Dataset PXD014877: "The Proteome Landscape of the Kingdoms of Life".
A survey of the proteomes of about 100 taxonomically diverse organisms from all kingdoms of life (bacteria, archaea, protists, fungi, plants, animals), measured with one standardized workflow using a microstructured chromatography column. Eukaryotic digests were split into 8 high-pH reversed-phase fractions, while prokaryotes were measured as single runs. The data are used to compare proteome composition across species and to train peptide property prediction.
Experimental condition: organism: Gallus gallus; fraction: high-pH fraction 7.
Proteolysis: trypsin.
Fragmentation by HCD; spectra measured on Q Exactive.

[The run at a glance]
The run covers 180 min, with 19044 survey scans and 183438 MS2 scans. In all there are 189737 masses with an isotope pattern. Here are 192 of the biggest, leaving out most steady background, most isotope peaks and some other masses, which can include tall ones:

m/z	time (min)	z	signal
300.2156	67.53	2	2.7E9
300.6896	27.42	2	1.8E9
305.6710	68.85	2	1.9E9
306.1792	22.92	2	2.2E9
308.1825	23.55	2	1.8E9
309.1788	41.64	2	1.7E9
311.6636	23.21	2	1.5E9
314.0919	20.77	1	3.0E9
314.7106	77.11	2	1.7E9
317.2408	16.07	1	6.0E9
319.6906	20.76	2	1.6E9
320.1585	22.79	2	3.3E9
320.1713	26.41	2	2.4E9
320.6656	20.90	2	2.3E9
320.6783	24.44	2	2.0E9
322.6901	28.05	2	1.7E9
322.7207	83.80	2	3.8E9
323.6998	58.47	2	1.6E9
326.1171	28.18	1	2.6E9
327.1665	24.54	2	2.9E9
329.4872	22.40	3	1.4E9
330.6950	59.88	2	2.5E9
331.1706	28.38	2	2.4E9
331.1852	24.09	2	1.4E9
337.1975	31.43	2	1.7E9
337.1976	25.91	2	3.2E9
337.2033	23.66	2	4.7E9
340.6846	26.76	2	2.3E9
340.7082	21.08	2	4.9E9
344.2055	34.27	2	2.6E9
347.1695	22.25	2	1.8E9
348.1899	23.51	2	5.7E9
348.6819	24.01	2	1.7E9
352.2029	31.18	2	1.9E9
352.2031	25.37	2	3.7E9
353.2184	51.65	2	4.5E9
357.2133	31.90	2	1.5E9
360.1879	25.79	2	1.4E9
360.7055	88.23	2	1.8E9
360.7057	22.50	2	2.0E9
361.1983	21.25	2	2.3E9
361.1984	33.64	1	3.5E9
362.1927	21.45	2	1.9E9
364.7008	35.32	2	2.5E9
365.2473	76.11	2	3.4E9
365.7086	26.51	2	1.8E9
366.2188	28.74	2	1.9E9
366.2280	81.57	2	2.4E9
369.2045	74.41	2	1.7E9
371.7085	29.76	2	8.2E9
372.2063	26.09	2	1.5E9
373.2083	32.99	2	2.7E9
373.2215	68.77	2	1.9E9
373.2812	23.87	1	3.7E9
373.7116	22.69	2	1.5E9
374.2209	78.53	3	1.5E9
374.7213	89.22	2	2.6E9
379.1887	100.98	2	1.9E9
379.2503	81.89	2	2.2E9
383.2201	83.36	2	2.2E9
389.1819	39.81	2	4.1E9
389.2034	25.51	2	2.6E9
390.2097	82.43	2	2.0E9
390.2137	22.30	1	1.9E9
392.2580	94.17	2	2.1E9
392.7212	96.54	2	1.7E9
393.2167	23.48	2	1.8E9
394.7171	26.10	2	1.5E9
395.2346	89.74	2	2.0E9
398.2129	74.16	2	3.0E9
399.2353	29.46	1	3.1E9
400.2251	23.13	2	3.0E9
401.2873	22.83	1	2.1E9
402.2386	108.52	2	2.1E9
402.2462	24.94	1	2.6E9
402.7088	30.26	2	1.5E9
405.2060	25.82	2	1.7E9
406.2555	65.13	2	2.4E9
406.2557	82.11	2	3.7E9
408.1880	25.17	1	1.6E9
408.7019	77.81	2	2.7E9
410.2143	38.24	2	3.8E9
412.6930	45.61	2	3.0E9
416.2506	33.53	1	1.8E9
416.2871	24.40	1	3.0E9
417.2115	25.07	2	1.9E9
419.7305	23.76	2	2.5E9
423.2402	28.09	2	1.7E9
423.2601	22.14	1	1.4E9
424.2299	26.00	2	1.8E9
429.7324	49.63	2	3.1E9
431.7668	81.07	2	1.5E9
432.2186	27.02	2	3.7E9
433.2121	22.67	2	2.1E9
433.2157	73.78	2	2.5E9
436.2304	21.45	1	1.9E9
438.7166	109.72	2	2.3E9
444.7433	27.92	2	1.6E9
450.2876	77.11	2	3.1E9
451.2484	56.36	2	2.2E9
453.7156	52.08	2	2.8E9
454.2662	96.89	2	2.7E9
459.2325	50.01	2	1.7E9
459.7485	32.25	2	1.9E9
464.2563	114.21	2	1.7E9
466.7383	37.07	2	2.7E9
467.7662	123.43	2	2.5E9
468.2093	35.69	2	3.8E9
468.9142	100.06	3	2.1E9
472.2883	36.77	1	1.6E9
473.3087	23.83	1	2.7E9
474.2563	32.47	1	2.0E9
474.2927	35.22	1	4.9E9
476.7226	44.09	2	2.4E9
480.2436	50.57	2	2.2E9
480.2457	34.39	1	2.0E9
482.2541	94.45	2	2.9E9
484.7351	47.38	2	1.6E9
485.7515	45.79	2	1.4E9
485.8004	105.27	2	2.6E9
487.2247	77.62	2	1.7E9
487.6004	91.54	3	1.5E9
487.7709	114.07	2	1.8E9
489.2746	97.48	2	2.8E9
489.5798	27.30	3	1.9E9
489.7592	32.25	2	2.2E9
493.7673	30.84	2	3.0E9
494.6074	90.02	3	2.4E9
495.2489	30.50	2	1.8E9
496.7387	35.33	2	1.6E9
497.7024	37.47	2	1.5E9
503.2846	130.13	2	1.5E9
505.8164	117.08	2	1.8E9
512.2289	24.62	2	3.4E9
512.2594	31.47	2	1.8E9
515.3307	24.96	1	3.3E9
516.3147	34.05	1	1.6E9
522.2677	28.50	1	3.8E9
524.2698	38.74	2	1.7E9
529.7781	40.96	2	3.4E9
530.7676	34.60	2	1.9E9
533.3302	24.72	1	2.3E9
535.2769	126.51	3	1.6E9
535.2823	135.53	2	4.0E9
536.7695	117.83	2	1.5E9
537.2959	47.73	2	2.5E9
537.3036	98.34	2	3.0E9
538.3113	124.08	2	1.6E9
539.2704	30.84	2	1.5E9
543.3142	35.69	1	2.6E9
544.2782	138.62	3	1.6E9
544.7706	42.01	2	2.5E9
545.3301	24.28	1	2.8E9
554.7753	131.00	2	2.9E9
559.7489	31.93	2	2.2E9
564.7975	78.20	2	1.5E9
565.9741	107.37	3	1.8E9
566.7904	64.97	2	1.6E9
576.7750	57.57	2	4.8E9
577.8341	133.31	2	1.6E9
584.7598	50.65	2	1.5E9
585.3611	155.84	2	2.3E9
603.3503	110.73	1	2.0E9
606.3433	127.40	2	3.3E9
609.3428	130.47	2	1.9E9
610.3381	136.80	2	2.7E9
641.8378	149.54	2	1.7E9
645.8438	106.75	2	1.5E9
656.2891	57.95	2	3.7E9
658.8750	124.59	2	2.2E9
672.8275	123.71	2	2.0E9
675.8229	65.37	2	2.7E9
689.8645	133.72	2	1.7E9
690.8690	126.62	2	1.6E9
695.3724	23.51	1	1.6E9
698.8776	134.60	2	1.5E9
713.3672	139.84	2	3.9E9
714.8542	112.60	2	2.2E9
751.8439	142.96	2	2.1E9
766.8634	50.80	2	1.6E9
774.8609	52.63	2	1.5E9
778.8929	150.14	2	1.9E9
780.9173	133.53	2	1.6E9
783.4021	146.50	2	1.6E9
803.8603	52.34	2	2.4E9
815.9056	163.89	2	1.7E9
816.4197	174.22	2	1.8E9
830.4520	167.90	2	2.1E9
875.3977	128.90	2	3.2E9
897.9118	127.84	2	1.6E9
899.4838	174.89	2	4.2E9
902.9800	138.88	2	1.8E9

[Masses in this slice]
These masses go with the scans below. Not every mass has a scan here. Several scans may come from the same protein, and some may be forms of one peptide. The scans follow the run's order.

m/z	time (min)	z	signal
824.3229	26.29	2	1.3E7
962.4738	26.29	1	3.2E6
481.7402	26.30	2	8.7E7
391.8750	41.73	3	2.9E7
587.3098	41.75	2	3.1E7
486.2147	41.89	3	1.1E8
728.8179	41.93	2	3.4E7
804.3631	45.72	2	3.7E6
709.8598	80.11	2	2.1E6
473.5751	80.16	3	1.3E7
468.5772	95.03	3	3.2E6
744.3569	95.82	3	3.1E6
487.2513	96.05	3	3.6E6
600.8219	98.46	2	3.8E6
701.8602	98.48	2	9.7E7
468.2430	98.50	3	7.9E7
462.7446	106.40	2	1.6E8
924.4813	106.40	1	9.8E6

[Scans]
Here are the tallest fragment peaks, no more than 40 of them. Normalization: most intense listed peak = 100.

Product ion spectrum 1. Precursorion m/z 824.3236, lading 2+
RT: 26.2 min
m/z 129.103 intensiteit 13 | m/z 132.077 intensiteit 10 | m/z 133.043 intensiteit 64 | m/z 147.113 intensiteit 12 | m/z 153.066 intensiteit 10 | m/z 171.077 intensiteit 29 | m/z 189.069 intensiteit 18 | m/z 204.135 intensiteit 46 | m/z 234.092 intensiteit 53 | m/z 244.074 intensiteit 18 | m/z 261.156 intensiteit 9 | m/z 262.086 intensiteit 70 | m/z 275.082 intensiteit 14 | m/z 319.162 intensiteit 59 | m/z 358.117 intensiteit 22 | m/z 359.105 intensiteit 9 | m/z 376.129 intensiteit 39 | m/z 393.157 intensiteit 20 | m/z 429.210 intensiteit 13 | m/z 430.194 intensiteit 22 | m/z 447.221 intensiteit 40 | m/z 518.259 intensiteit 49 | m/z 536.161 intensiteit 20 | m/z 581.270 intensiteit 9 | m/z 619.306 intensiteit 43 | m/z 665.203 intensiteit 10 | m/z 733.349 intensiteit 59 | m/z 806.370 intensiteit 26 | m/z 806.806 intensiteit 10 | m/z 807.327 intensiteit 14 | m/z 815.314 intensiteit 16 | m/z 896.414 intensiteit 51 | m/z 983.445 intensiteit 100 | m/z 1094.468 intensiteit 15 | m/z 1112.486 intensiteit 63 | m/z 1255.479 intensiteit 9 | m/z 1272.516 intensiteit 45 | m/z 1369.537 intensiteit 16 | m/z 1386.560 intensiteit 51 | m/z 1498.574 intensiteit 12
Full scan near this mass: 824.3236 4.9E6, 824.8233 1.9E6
Peak assignments:
m/z 147.113: y1
m/z 204.135: y2
m/z 319.162: y3
m/z 447.221: y4
m/z 518.259: y5
m/z 619.306: y6
m/z 733.349: y7
m/z 896.414: y8
m/z 983.445: y9
m/z 1112.486: y10
m/z 1272.516: y11
m/z 1386.560: y12
m/z 262.086: b2
m/z 376.129: b3
m/z 536.161: b4
m/z 665.203: b5
m/z 129.103: y1-18
m/z 429.210: y4-18
m/z 430.194: y4-17
m/z 1094.468: y10-18
m/z 1369.537: y12-17
m/z 244.074: b2-18
m/z 358.117: b3-18
m/z 359.105: b3-17
m/z 133.043: a1
m/z 234.092: a2
m/z 815.314: p-18(2+)
m/z 275.082: internal NC[Carbamidomethyl]
Possible sequences:
* C[Carbamidomethyl]TNC[Carbamidomethyl]ESYNTAQDGK (confidence 0.99)
From: RING finger and CHY zinc finger domain-containing protein 1 (Rchy1, Q5ZJC3)

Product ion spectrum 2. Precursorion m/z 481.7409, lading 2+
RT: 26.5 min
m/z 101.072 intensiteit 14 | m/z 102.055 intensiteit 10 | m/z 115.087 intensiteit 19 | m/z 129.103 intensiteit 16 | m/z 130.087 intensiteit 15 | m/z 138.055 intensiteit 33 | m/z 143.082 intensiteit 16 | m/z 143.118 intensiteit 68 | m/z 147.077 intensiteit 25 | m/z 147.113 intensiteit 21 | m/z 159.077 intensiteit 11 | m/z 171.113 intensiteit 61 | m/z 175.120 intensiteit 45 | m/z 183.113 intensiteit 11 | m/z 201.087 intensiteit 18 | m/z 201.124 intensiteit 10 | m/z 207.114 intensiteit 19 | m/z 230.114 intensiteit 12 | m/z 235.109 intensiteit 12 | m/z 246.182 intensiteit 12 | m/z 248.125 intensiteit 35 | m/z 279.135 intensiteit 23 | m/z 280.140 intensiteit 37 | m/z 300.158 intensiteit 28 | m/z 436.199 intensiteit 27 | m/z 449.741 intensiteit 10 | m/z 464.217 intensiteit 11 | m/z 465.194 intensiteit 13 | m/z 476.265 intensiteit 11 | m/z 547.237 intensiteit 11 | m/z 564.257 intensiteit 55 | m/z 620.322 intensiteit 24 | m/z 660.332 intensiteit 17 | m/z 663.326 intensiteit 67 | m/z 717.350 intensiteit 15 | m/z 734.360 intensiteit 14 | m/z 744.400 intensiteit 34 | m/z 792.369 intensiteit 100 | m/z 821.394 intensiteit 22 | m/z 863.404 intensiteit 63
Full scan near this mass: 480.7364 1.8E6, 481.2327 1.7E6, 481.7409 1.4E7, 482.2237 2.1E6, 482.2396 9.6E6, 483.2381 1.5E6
Peak assignments:
m/z 175.120: y1
m/z 436.199: y3
m/z 564.257: y4
m/z 663.326: y5
m/z 792.369: y6
m/z 863.404: y7
m/z 171.113: b2
m/z 300.158: b3
m/z 143.118: a2
m/z 201.087: internal AE
m/z 101.072: Imm-Q
m/z 102.055: Imm-E
Possible sequences:
* VAEVQC[Carbamidomethyl]TR (confidence 0.99)
From: RING finger and CHY zinc finger domain-containing protein 1 (Rchy1, Q5ZJC3)

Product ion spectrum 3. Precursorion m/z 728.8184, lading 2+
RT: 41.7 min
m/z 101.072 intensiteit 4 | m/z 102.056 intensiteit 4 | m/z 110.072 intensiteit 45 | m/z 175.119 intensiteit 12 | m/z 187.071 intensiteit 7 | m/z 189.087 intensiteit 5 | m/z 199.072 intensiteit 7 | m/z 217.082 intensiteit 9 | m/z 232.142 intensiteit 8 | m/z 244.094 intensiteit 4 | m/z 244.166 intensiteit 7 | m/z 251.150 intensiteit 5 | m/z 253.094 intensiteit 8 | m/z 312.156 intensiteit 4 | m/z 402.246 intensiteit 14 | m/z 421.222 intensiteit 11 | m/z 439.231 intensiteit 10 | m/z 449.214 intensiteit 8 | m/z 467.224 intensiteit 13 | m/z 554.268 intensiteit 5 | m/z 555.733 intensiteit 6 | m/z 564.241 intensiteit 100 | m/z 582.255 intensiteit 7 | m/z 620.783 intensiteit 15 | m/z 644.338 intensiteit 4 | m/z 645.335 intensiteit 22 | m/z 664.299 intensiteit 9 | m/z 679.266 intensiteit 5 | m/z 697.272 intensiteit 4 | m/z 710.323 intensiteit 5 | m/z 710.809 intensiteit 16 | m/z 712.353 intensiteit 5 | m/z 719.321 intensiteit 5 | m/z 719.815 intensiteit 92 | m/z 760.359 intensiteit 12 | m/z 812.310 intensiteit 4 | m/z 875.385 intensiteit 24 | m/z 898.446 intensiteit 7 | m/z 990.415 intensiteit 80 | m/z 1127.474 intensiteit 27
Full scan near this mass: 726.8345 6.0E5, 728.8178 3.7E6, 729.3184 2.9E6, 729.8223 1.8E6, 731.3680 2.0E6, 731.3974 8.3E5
Peak assignments:
m/z 175.119: y1
m/z 232.142: y2
m/z 402.246: y4
m/z 645.335: y6
m/z 760.359: y7
m/z 875.385: y8
m/z 990.415: y9
m/z 1127.474: y10
m/z 564.241: y10(2+)
m/z 620.783: y11(2+)
m/z 664.299: y12(2+)
m/z 217.082: b2
m/z 467.224: b4
m/z 582.255: b5
m/z 697.272: b6
m/z 812.310: b7
m/z 555.733: y10-17(2+)
m/z 199.072: b2-18
m/z 312.156: b3-18
m/z 449.214: b4-18
m/z 679.266: b6-18
m/z 102.056: a1
m/z 189.087: a2
m/z 439.231: a4
m/z 719.815: p-18(2+)
m/z 187.071: internal EG
m/z 244.094: internal NE
m/z 251.150: internal LH
m/z 253.094: internal HD
m/z 110.072: Imm-H
Possible sequences:
* ESLHDDDNEGLGR (confidence 0.99)
From: Large ribosomal subunit protein mL46 (MRPL46, A0A8V0ZJT3)

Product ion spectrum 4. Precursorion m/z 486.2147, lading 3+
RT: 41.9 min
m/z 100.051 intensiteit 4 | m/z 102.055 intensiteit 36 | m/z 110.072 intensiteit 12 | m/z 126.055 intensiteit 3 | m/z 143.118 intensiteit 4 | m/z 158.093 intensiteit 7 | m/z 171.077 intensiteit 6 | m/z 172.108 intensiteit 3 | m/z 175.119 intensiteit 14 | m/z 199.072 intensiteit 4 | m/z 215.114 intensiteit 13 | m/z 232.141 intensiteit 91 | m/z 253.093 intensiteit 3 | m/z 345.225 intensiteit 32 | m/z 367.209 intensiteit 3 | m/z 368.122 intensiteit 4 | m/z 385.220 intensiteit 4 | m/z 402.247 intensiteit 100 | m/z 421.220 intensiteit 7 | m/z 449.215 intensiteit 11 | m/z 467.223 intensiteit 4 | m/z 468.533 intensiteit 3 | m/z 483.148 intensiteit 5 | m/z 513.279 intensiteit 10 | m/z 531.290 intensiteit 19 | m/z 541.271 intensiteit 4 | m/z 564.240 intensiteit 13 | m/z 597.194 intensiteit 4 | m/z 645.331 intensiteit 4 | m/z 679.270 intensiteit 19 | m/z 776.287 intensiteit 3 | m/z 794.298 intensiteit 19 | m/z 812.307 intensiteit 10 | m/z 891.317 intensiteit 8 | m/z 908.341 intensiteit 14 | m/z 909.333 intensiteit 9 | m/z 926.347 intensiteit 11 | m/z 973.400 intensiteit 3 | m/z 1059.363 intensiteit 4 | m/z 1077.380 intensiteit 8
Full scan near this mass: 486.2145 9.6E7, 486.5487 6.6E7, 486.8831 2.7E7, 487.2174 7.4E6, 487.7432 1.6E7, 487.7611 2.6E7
The same neutral mass as scan 3, at another charge and at about the same time. Recurring here: scan 3's b4, b7, y1, y2, y4, y6 and y10(2+).
Peak assignments:
m/z 175.119: y1
m/z 232.141: y2
m/z 345.225: y3
m/z 402.247: y4
m/z 531.290: y5
m/z 645.331: y6
m/z 564.240: y10(2+)
m/z 467.223: b4
m/z 812.307: b7
m/z 926.347: b8
m/z 158.093: y1-17
m/z 215.114: y2-17
m/z 385.220: y4-17
m/z 513.279: y5-18
m/z 199.072: b2-18
m/z 449.215: b4-18
m/z 679.270: b6-18
m/z 794.298: b7-18
m/z 908.341: b8-18
m/z 102.055: a1
m/z 253.093: internal HD
m/z 368.122: internal HDD
m/z 483.148: internal HDDD
m/z 110.072: Imm-H
Possible sequences:
* ESLHDDDNEGLGR (confidence 0.99)
From: Large ribosomal subunit protein mL46 (MRPL46, A0A8V0ZJT3)

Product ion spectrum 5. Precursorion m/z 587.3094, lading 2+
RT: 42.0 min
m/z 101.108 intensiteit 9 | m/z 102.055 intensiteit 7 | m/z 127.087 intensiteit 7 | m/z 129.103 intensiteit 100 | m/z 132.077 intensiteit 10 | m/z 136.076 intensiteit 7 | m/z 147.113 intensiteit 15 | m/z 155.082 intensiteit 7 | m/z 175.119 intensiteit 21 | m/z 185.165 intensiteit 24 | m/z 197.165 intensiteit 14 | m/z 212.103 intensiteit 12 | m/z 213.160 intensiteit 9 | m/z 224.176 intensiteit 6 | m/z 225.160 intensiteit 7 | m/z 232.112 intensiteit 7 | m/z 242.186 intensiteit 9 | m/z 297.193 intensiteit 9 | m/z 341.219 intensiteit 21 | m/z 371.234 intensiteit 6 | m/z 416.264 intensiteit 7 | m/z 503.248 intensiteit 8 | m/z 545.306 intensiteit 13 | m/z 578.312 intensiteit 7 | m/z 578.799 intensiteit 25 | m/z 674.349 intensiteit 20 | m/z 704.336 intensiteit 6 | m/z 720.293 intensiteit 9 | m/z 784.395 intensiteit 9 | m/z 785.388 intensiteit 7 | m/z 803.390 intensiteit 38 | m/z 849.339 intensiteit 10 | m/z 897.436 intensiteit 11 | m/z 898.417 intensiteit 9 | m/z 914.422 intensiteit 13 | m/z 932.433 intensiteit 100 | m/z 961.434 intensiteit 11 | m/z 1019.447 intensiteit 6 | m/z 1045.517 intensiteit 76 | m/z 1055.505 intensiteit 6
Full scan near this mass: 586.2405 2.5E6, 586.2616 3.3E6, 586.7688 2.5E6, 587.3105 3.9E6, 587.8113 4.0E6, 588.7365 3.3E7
Peak assignments:
m/z 175.119: y1
m/z 416.264: y3
m/z 545.306: y4
m/z 674.349: y5
m/z 803.390: y6
m/z 932.433: y7
m/z 1045.517: y8
m/z 242.186: b2
m/z 371.234: b3
m/z 914.422: y7-18
m/z 224.176: b2-18
m/z 225.160: b2-17
m/z 101.108: a1
m/z 578.799: p-17(2+)
m/z 102.055: Imm-E
Possible sequences:
* KLEEEEQLR (confidence 0.99)
From: Large ribosomal subunit protein mL46 (MRPL46, A0A8V0ZJT3)

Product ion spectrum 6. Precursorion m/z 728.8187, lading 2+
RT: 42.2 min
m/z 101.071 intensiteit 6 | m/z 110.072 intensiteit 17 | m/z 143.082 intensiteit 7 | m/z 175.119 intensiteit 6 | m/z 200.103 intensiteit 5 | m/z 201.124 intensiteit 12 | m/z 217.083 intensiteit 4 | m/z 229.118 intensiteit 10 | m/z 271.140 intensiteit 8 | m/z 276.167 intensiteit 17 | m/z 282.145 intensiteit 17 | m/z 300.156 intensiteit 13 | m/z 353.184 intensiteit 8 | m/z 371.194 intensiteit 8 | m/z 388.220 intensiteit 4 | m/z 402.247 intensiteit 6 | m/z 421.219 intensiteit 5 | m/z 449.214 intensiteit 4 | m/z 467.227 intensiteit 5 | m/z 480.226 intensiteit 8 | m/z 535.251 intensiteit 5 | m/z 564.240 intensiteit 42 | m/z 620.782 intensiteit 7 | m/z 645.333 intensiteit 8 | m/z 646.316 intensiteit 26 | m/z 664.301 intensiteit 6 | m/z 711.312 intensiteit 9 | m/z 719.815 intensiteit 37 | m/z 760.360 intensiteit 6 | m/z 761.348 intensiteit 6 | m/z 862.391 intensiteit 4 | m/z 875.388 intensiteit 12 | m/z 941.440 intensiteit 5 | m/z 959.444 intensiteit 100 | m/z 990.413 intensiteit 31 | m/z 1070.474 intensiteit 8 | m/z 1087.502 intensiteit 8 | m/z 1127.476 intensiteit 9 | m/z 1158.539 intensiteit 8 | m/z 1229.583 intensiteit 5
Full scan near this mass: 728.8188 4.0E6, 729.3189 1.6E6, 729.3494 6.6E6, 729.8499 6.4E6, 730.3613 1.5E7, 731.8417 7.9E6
The same neutral mass as scan 4, in a different charge state and at about the same time. The peaks in common include that scan's b4, y1, y4, y6 and y10(2+).
Peak assignments:
m/z 175.119: y1
m/z 402.247: y4
m/z 645.333: y6
m/z 760.360: y7
m/z 875.388: y8
m/z 990.413: y9
m/z 1127.476: y10
m/z 564.240: y10(2+)
m/z 620.782: y11(2+)
m/z 664.301: y12(2+)
m/z 217.083: b2
m/z 467.227: b4
m/z 449.214: b4-18
m/z 719.815: p-18(2+)
m/z 282.145: internal EGL-18
m/z 300.156: internal EGL
m/z 110.072: Imm-H
Possible sequences:
* ESLHDDDNEGLGR (confidence 0.99)
From: Large ribosomal subunit protein mL46 (MRPL46, A0A8V0ZJT3)

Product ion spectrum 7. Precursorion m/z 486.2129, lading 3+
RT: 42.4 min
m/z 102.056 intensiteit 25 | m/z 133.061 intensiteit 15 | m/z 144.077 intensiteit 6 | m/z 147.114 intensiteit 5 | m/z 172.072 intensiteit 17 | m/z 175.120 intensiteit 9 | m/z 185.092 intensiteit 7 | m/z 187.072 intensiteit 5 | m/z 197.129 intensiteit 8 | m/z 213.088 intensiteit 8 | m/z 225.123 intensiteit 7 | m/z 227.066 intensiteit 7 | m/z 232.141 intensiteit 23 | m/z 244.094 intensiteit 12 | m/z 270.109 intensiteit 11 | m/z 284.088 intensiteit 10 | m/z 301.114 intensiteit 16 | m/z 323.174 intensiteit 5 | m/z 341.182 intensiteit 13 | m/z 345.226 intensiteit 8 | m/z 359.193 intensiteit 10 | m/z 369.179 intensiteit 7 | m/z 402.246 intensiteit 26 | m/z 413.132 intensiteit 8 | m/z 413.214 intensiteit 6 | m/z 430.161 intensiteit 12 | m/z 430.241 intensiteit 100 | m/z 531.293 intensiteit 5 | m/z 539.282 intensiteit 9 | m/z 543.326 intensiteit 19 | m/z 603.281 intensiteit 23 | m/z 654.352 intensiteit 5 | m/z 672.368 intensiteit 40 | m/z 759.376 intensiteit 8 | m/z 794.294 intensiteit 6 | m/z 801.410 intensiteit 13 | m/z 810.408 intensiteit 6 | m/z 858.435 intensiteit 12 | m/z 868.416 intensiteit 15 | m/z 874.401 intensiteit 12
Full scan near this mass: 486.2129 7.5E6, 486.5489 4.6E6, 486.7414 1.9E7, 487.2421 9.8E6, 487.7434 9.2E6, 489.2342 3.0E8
Same neutral mass as scan 3, at another charge. Recurring here: that scan's y1, y2 and y4.
Peak assignments:
m/z 175.120: y1
m/z 232.141: y2
m/z 345.226: y3
m/z 402.246: y4
m/z 531.293: y5
m/z 323.174: y6(2+)
m/z 794.294: b7-18
m/z 102.056: a1
Possible sequences:
* ESLHDDDNEGLGR (confidence 0.99)
From: Large ribosomal subunit protein mL46 (MRPL46, A0A8V0ZJT3)

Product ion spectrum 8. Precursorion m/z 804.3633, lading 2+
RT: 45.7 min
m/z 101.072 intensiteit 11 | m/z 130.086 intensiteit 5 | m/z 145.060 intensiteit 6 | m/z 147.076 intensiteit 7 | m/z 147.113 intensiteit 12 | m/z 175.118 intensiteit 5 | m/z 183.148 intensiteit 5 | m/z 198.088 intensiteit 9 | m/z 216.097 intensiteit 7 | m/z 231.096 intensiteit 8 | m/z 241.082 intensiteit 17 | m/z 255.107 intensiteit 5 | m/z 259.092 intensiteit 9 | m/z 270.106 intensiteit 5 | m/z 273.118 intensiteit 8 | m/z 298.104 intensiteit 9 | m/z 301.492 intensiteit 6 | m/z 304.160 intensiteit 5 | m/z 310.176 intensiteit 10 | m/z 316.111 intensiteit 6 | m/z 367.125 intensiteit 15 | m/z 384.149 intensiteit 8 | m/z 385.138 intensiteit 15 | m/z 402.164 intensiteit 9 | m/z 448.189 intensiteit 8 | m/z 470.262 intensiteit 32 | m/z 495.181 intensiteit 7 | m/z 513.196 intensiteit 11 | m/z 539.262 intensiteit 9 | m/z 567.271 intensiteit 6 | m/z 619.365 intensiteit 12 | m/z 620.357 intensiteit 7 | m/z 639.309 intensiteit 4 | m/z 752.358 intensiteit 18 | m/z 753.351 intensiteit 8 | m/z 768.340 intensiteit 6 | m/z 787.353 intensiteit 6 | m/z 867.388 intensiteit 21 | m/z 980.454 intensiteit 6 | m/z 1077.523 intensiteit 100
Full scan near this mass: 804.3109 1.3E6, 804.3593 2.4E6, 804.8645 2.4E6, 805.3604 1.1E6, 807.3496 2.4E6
Peak assignments:
m/z 147.113: y1
m/z 310.176: y2
m/z 567.271: y4
m/z 752.358: y6
m/z 867.388: y7
m/z 980.454: y8
m/z 1077.523: y9
m/z 539.262: y9(2+)
m/z 259.092: b2
m/z 316.111: b3
m/z 130.086: y1-17
m/z 241.082: b2-18
m/z 298.104: b3-18
m/z 385.138: b4-18
m/z 513.196: b5-18
m/z 231.096: a2
m/z 145.060: internal GS
m/z 198.088: internal SQ-18
m/z 216.097: internal SQ
m/z 255.107: internal GSQ-18
m/z 273.118: internal GSQ
m/z 402.164: internal EGSQ
m/z 639.309: internal PIDGQQ
m/z 101.072: Imm-Q
Possible sequences:
* EEGSQPIDGQQEYK (confidence 0.99)
From: Divergent protein kinase domain 2B (CXorf36, F1NKD2)

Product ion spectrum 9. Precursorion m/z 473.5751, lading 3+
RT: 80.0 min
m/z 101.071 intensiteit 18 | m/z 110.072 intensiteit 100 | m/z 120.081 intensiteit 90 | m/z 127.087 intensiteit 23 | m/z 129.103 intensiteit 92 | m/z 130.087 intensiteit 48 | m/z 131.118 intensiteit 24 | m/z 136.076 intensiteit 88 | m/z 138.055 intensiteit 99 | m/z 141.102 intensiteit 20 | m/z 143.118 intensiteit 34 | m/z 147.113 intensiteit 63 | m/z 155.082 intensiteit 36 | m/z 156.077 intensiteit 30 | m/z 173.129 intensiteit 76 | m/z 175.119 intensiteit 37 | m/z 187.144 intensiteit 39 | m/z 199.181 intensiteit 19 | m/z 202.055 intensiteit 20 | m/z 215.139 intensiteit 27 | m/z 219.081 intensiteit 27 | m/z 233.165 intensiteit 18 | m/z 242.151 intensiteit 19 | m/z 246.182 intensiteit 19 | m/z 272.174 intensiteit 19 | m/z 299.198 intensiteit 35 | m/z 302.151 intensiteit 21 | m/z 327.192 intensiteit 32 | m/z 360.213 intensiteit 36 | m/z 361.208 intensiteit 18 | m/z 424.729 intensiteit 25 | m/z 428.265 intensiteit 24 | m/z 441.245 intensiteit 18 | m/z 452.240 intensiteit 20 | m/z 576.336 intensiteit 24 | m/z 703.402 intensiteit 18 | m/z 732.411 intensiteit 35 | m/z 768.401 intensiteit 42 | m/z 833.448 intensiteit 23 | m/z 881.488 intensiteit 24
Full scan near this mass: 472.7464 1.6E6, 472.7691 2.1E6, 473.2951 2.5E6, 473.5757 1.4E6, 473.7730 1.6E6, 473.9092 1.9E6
Peak assignments:
m/z 147.113: y1
m/z 768.401: y7
m/z 881.488: y8
m/z 441.245: y8(2+)
m/z 219.081: b2
m/z 129.103: y1-18
m/z 130.087: y1-17
m/z 155.082: b2-64
m/z 452.240: p-64(3+)
m/z 101.071: Imm-Q
m/z 110.072: Imm-H
m/z 120.081: Imm-F
Possible sequences:
* AM[Oxidation]ATFLGDHIQAK (confidence 0.90)
From: Large ribosomal subunit protein mL46 (MRPL46, A0A8V0ZJT3)

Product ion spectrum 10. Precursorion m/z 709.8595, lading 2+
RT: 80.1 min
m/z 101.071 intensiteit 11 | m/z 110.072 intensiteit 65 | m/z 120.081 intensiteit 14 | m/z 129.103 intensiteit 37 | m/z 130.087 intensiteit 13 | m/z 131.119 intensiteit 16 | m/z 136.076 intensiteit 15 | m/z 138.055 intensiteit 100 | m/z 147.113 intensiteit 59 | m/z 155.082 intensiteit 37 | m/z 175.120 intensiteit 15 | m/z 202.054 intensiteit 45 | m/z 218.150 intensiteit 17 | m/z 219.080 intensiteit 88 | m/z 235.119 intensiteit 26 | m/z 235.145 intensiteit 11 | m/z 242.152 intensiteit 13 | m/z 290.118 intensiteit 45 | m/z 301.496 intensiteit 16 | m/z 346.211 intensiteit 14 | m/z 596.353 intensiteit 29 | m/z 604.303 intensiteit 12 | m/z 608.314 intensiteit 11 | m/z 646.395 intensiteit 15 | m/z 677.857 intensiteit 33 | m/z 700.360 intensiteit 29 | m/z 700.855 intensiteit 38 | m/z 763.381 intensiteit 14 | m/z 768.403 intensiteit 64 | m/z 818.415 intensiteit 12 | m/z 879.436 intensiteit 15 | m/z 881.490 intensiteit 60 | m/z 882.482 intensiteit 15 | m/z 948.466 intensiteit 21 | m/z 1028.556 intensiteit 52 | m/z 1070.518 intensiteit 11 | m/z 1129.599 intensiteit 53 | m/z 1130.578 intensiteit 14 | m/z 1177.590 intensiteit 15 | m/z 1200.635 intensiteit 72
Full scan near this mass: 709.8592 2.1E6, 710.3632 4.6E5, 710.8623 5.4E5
Same neutral mass as scan 9, in a different charge state and at about the same time. Recurring here: that scan's b2, y1, y7 and y8.
Peak assignments:
m/z 147.113: y1
m/z 218.150: y2
m/z 346.211: y3
m/z 596.353: y5
m/z 768.403: y7
m/z 881.490: y8
m/z 1028.556: y9
m/z 1129.599: y10
m/z 1200.635: y11
m/z 219.080: b2
m/z 290.118: b3
m/z 129.103: y1-18
m/z 130.087: y1-17
m/z 155.082: b2-64
m/z 677.857: p-64(2+)
m/z 700.855: p-18(2+)
m/z 242.152: internal IQ
m/z 101.071: Imm-Q
m/z 110.072: Imm-H
m/z 120.081: Imm-F
Possible sequences:
* AM[Oxidation]ATFLGDHIQAK (confidence 0.99)
From: Large ribosomal subunit protein mL46 (MRPL46, A0A8V0ZJT3)

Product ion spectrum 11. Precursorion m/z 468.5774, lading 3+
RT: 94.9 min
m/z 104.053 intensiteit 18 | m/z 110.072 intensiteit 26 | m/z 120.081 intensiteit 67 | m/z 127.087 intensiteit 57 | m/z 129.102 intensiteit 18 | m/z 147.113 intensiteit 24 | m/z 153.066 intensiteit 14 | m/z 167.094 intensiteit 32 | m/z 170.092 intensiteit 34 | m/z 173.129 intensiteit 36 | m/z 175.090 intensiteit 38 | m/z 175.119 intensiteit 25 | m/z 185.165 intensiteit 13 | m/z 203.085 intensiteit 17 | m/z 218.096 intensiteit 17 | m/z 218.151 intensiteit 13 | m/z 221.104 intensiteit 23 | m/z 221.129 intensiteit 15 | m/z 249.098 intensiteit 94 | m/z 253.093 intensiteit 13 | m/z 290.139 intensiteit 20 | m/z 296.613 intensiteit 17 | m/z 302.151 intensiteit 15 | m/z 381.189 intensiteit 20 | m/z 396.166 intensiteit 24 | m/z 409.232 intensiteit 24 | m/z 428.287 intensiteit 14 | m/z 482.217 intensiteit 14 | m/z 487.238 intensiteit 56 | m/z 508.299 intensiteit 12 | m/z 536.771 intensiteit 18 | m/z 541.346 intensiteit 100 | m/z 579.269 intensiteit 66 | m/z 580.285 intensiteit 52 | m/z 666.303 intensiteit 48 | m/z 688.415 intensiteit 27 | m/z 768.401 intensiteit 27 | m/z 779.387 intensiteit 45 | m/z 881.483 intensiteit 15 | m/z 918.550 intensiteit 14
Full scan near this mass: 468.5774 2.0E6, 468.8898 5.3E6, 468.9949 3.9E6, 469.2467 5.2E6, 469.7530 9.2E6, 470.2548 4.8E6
Peak assignments:
m/z 147.113: y1
m/z 218.151: y2
m/z 768.401: y7
m/z 881.483: y8
m/z 203.085: b2
m/z 129.102: y1-18
m/z 175.090: a2
m/z 104.053: Imm-M
m/z 110.072: Imm-H
m/z 120.081: Imm-F
Possible sequences:
* AMATFLGDHIQAK selected as M+1 (confidence 0.85)
From: Large ribosomal subunit protein mL46 (MRPL46, A0A8V0ZJT3)

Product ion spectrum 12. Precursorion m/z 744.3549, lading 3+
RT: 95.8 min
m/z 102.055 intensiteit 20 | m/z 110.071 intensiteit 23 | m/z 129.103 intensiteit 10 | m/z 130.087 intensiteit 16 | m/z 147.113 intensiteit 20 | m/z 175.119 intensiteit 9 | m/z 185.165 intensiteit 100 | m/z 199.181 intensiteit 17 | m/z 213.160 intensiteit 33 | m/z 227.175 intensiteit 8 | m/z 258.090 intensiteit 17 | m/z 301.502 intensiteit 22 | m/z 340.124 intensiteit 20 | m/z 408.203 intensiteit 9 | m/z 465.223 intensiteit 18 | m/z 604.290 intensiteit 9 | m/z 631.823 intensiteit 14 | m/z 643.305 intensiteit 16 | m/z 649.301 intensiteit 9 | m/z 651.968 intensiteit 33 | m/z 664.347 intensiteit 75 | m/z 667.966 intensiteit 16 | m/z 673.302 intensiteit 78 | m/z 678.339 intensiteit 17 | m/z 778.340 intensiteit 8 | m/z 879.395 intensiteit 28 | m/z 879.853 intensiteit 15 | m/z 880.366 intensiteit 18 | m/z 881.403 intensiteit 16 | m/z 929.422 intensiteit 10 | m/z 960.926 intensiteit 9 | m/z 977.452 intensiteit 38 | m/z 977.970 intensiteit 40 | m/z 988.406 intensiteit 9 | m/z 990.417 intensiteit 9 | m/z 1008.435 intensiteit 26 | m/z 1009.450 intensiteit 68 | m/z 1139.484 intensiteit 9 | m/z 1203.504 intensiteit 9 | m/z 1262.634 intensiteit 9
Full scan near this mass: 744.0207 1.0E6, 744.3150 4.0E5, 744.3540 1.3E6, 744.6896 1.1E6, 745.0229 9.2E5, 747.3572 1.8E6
Peak assignments:
m/z 147.113: y1
m/z 988.406: y7
m/z 1203.504: y9
m/z 960.926: y15(2+)
m/z 1009.450: y16(2+)
m/z 673.302: y16(3+)
m/z 213.160: b2
m/z 129.103: y1-18
m/z 130.087: y1-17
m/z 977.452: y16-64(2+)
m/z 185.165: a2
m/z 678.339: internal PC[Carbamidomethyl]GHLL
m/z 102.055: Imm-E
m/z 110.071: Imm-H
Possible sequences:
* VLPC[Carbamidomethyl]GHLLHNTC[Carbamidomethyl]YEEM[Oxidation]LK selected as M+1 (confidence 0.90)
From: RING finger and CHY zinc finger domain-containing protein 1 (Rchy1, Q5ZJC3)

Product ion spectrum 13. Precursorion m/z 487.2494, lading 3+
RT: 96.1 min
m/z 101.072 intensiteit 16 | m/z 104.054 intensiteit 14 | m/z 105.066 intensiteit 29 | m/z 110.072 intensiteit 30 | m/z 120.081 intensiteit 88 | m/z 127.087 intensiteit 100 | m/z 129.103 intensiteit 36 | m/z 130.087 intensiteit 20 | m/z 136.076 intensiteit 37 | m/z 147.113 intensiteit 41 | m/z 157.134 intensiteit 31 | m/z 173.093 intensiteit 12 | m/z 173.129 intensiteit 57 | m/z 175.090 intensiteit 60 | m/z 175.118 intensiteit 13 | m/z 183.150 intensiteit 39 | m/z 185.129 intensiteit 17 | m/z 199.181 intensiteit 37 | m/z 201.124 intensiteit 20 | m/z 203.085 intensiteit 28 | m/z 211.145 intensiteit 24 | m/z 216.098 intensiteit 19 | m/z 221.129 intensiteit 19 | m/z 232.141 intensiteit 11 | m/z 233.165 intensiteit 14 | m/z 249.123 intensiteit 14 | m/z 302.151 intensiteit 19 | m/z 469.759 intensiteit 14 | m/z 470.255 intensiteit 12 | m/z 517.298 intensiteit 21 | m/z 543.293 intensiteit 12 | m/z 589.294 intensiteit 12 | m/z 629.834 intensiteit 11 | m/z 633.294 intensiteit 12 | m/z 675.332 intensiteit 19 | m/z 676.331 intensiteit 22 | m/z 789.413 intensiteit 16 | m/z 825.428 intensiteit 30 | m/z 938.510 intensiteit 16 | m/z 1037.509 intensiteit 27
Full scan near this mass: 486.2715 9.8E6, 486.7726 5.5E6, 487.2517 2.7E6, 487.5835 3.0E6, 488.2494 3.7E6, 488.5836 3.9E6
Peak assignments:
m/z 147.113: y1
m/z 825.428: y7
m/z 938.510: y8
m/z 469.759: y8(2+)
m/z 543.293: y9(2+)
m/z 203.085: b2
m/z 129.103: y1-18
m/z 130.087: y1-17
m/z 201.124: y2-17
m/z 175.090: a2
m/z 101.072: Imm-Q
m/z 104.054: Imm-M
m/z 110.072: Imm-H
m/z 120.081: Imm-F
Possible sequences:
* AMATFLGDH[Carbamidomethyl]IQAK (confidence 0.35)
From: Large ribosomal subunit protein mL46 (MRPL46, A0A8V0ZJT3), if the peptide is right

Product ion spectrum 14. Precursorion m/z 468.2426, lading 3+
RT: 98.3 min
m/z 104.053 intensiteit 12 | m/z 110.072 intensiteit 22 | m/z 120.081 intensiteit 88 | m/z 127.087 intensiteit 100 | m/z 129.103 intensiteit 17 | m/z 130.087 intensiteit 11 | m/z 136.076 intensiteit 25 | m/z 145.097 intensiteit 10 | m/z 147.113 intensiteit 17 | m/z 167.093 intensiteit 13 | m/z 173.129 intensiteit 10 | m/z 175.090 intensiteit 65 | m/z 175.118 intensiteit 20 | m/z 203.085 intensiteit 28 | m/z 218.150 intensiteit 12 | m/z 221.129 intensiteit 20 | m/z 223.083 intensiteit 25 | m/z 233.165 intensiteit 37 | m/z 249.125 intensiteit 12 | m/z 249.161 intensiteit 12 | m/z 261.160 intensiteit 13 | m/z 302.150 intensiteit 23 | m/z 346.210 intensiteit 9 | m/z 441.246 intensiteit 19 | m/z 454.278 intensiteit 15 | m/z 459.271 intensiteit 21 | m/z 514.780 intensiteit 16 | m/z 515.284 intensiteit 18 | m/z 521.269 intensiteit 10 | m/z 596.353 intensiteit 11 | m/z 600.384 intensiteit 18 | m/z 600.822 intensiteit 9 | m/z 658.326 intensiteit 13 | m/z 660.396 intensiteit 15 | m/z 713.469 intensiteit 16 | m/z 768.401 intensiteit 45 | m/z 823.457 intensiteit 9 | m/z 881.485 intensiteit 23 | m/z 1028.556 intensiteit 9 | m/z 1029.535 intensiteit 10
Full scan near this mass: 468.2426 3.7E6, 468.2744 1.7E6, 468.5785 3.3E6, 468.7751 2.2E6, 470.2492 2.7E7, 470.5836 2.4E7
Compared with scan 9, the neutral mass is about 16.00 Da lighter. The peaks in common include that scan's y1, y7, y8 and y8(2+). Shifted by that mass: scan 9's b2 to 203.085.
Peak assignments:
m/z 147.113: y1
m/z 218.150: y2
m/z 346.210: y3
m/z 596.353: y5
m/z 768.401: y7
m/z 881.485: y8
m/z 441.246: y8(2+)
m/z 1028.556: y9
m/z 514.780: y9(2+)
m/z 600.822: y11(2+)
m/z 203.085: b2
m/z 129.103: y1-18
m/z 130.087: y1-17
m/z 175.090: a2
m/z 221.129: internal TF-28
m/z 233.165: internal FL-28
m/z 249.125: internal TF
m/z 261.160: internal FL
m/z 104.053: Imm-M
m/z 110.072: Imm-H
m/z 120.081: Imm-F
m/z 515.284: y9(2+) 13C
Possible sequences:
* AMATFLGDHIQAK (confidence 0.99)
From: Large ribosomal subunit protein mL46 (MRPL46, A0A8V0ZJT3)

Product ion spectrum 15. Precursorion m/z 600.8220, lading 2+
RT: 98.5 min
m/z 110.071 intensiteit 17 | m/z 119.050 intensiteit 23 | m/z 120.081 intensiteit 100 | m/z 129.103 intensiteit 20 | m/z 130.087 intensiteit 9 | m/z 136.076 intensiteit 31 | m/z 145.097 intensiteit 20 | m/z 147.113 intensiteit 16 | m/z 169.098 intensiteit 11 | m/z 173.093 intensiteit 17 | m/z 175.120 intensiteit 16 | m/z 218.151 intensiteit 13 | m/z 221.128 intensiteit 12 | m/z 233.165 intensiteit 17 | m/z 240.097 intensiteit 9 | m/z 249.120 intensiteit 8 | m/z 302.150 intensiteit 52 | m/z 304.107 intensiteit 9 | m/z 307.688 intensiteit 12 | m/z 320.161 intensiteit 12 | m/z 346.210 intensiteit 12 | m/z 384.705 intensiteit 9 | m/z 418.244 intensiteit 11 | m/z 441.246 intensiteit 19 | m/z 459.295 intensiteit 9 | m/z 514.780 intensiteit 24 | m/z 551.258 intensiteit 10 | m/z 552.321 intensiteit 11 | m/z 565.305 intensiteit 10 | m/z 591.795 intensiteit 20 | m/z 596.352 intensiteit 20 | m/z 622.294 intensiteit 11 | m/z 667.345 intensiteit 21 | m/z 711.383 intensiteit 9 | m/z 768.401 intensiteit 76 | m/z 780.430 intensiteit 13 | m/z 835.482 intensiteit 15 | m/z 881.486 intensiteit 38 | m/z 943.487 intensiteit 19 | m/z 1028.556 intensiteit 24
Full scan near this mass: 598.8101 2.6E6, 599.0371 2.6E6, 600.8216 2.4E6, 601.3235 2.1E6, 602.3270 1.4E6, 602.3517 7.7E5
Against scan 14, this peptide measures about 202.08 Da lighter. Shared peaks include scan 14's y2, y3, y5, y7, y8, y8(2+), y9 and y9(2+).
Peak assignments:
m/z 147.113: y1
m/z 218.151: y2
m/z 346.210: y3
m/z 459.295: y4
m/z 596.352: y5
m/z 711.383: y6
m/z 768.401: y7
m/z 384.705: y7(2+)
m/z 881.486: y8
m/z 441.246: y8(2+)
m/z 1028.556: y9
m/z 514.780: y9(2+)
m/z 565.305: y10(2+)
m/z 173.093: b2
m/z 320.161: b3
m/z 129.103: y1-18
m/z 130.087: y1-17
m/z 302.150: b3-18
m/z 145.097: a2
m/z 110.071: Imm-H
m/z 120.081: Imm-F
Possible sequences:
* ATFLGDHIQAK (confidence 0.99)
From: Large ribosomal subunit protein mL46 (MRPL46, A0A8V0ZJT3)

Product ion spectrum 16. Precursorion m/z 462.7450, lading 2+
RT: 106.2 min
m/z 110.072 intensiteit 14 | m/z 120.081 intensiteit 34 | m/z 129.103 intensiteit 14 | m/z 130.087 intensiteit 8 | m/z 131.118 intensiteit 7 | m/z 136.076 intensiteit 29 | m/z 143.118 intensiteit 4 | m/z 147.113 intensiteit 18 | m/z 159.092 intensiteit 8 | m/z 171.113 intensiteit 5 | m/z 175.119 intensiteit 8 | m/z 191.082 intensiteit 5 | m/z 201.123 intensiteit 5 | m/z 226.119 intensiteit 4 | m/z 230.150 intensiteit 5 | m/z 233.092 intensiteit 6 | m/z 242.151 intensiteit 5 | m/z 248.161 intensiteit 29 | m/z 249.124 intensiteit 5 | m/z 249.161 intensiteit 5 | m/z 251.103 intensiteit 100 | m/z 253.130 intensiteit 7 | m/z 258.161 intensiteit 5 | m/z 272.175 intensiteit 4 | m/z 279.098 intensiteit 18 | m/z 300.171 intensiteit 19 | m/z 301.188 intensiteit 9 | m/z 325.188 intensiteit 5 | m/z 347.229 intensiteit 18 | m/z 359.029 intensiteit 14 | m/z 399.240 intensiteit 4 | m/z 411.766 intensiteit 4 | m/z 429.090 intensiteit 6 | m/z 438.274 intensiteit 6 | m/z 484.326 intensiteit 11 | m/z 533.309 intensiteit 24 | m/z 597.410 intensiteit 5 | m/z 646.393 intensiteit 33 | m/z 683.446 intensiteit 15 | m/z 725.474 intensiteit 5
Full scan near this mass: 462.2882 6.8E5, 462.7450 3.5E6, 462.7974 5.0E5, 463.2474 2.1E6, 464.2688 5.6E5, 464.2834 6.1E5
Peak assignments:
m/z 147.113: y1
m/z 248.161: y2
m/z 347.229: y3
m/z 533.309: y4
m/z 646.393: y5
m/z 279.098: b2
m/z 129.103: y1-18
m/z 130.087: y1-17
m/z 230.150: y2-18
m/z 251.103: a2
m/z 201.123: internal VT
m/z 272.175: internal LW-28
m/z 300.171: internal LW
m/z 399.240: internal LWV
m/z 136.076: Imm-Y
m/z 159.092: Imm-W
Possible sequences:
* DYLWVTK (confidence 0.90)
From: Large ribosomal subunit protein mL46 (MRPL46, A0A8V0ZJT3)

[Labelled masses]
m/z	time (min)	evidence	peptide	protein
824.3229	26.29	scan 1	C[Carbamidomethyl]TNC[Carbamidomethyl]ESYNTAQDGK	Rchy1
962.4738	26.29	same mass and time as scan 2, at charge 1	VAEVQC[Carbamidomethyl]TR	Rchy1
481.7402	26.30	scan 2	VAEVQC[Carbamidomethyl]TR	Rchy1
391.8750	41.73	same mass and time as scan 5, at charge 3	KLEEEEQLR	MRPL46
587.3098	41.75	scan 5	KLEEEEQLR	MRPL46
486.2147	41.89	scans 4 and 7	ESLHDDDNEGLGR	MRPL46
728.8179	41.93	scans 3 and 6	ESLHDDDNEGLGR	MRPL46
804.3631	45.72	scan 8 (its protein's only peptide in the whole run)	EEGSQPIDGQQEYK	CXorf36 (rests on one peptide)
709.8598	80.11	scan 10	AM[Oxidation]ATFLGDHIQAK	MRPL46
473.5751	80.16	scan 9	AM[Oxidation]ATFLGDHIQAK	MRPL46
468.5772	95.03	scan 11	AMATFLGDHIQAK selected as M+1	MRPL46
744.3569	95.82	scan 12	VLPC[Carbamidomethyl]GHLLHNTC[Carbamidomethyl]YEEM[Oxidation]LK selected as M+1	Rchy1
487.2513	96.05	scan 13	AMATFLGDH[Carbamidomethyl]IQAK (only a guess)	MRPL46, if the peptide is right
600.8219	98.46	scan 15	ATFLGDHIQAK	MRPL46
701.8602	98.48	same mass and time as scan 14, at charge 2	AMATFLGDHIQAK	MRPL46
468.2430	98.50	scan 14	AMATFLGDHIQAK	MRPL46
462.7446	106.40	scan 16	DYLWVTK	MRPL46
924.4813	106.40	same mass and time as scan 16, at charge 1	DYLWVTK	MRPL46

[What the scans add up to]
- Scans 1, 2 and 12: 3 peptides of RING finger and CHY zinc finger domain-containing protein 1 (Rchy1, Q5ZJC3). These scans cover residues 54-61, 158-175 and 237-250 of its 256 residues.
- Scans 3, 4, 5, 6, 7, 9, 10, 11, 14, 15 and 16: 5 peptides of Large ribosomal subunit protein mL46 (MRPL46, A0A8V0ZJT3). These scans cover residues 218-226, 230-242, 321-333 and 381-387 of its 409 residues. Scan 13 may belong here too.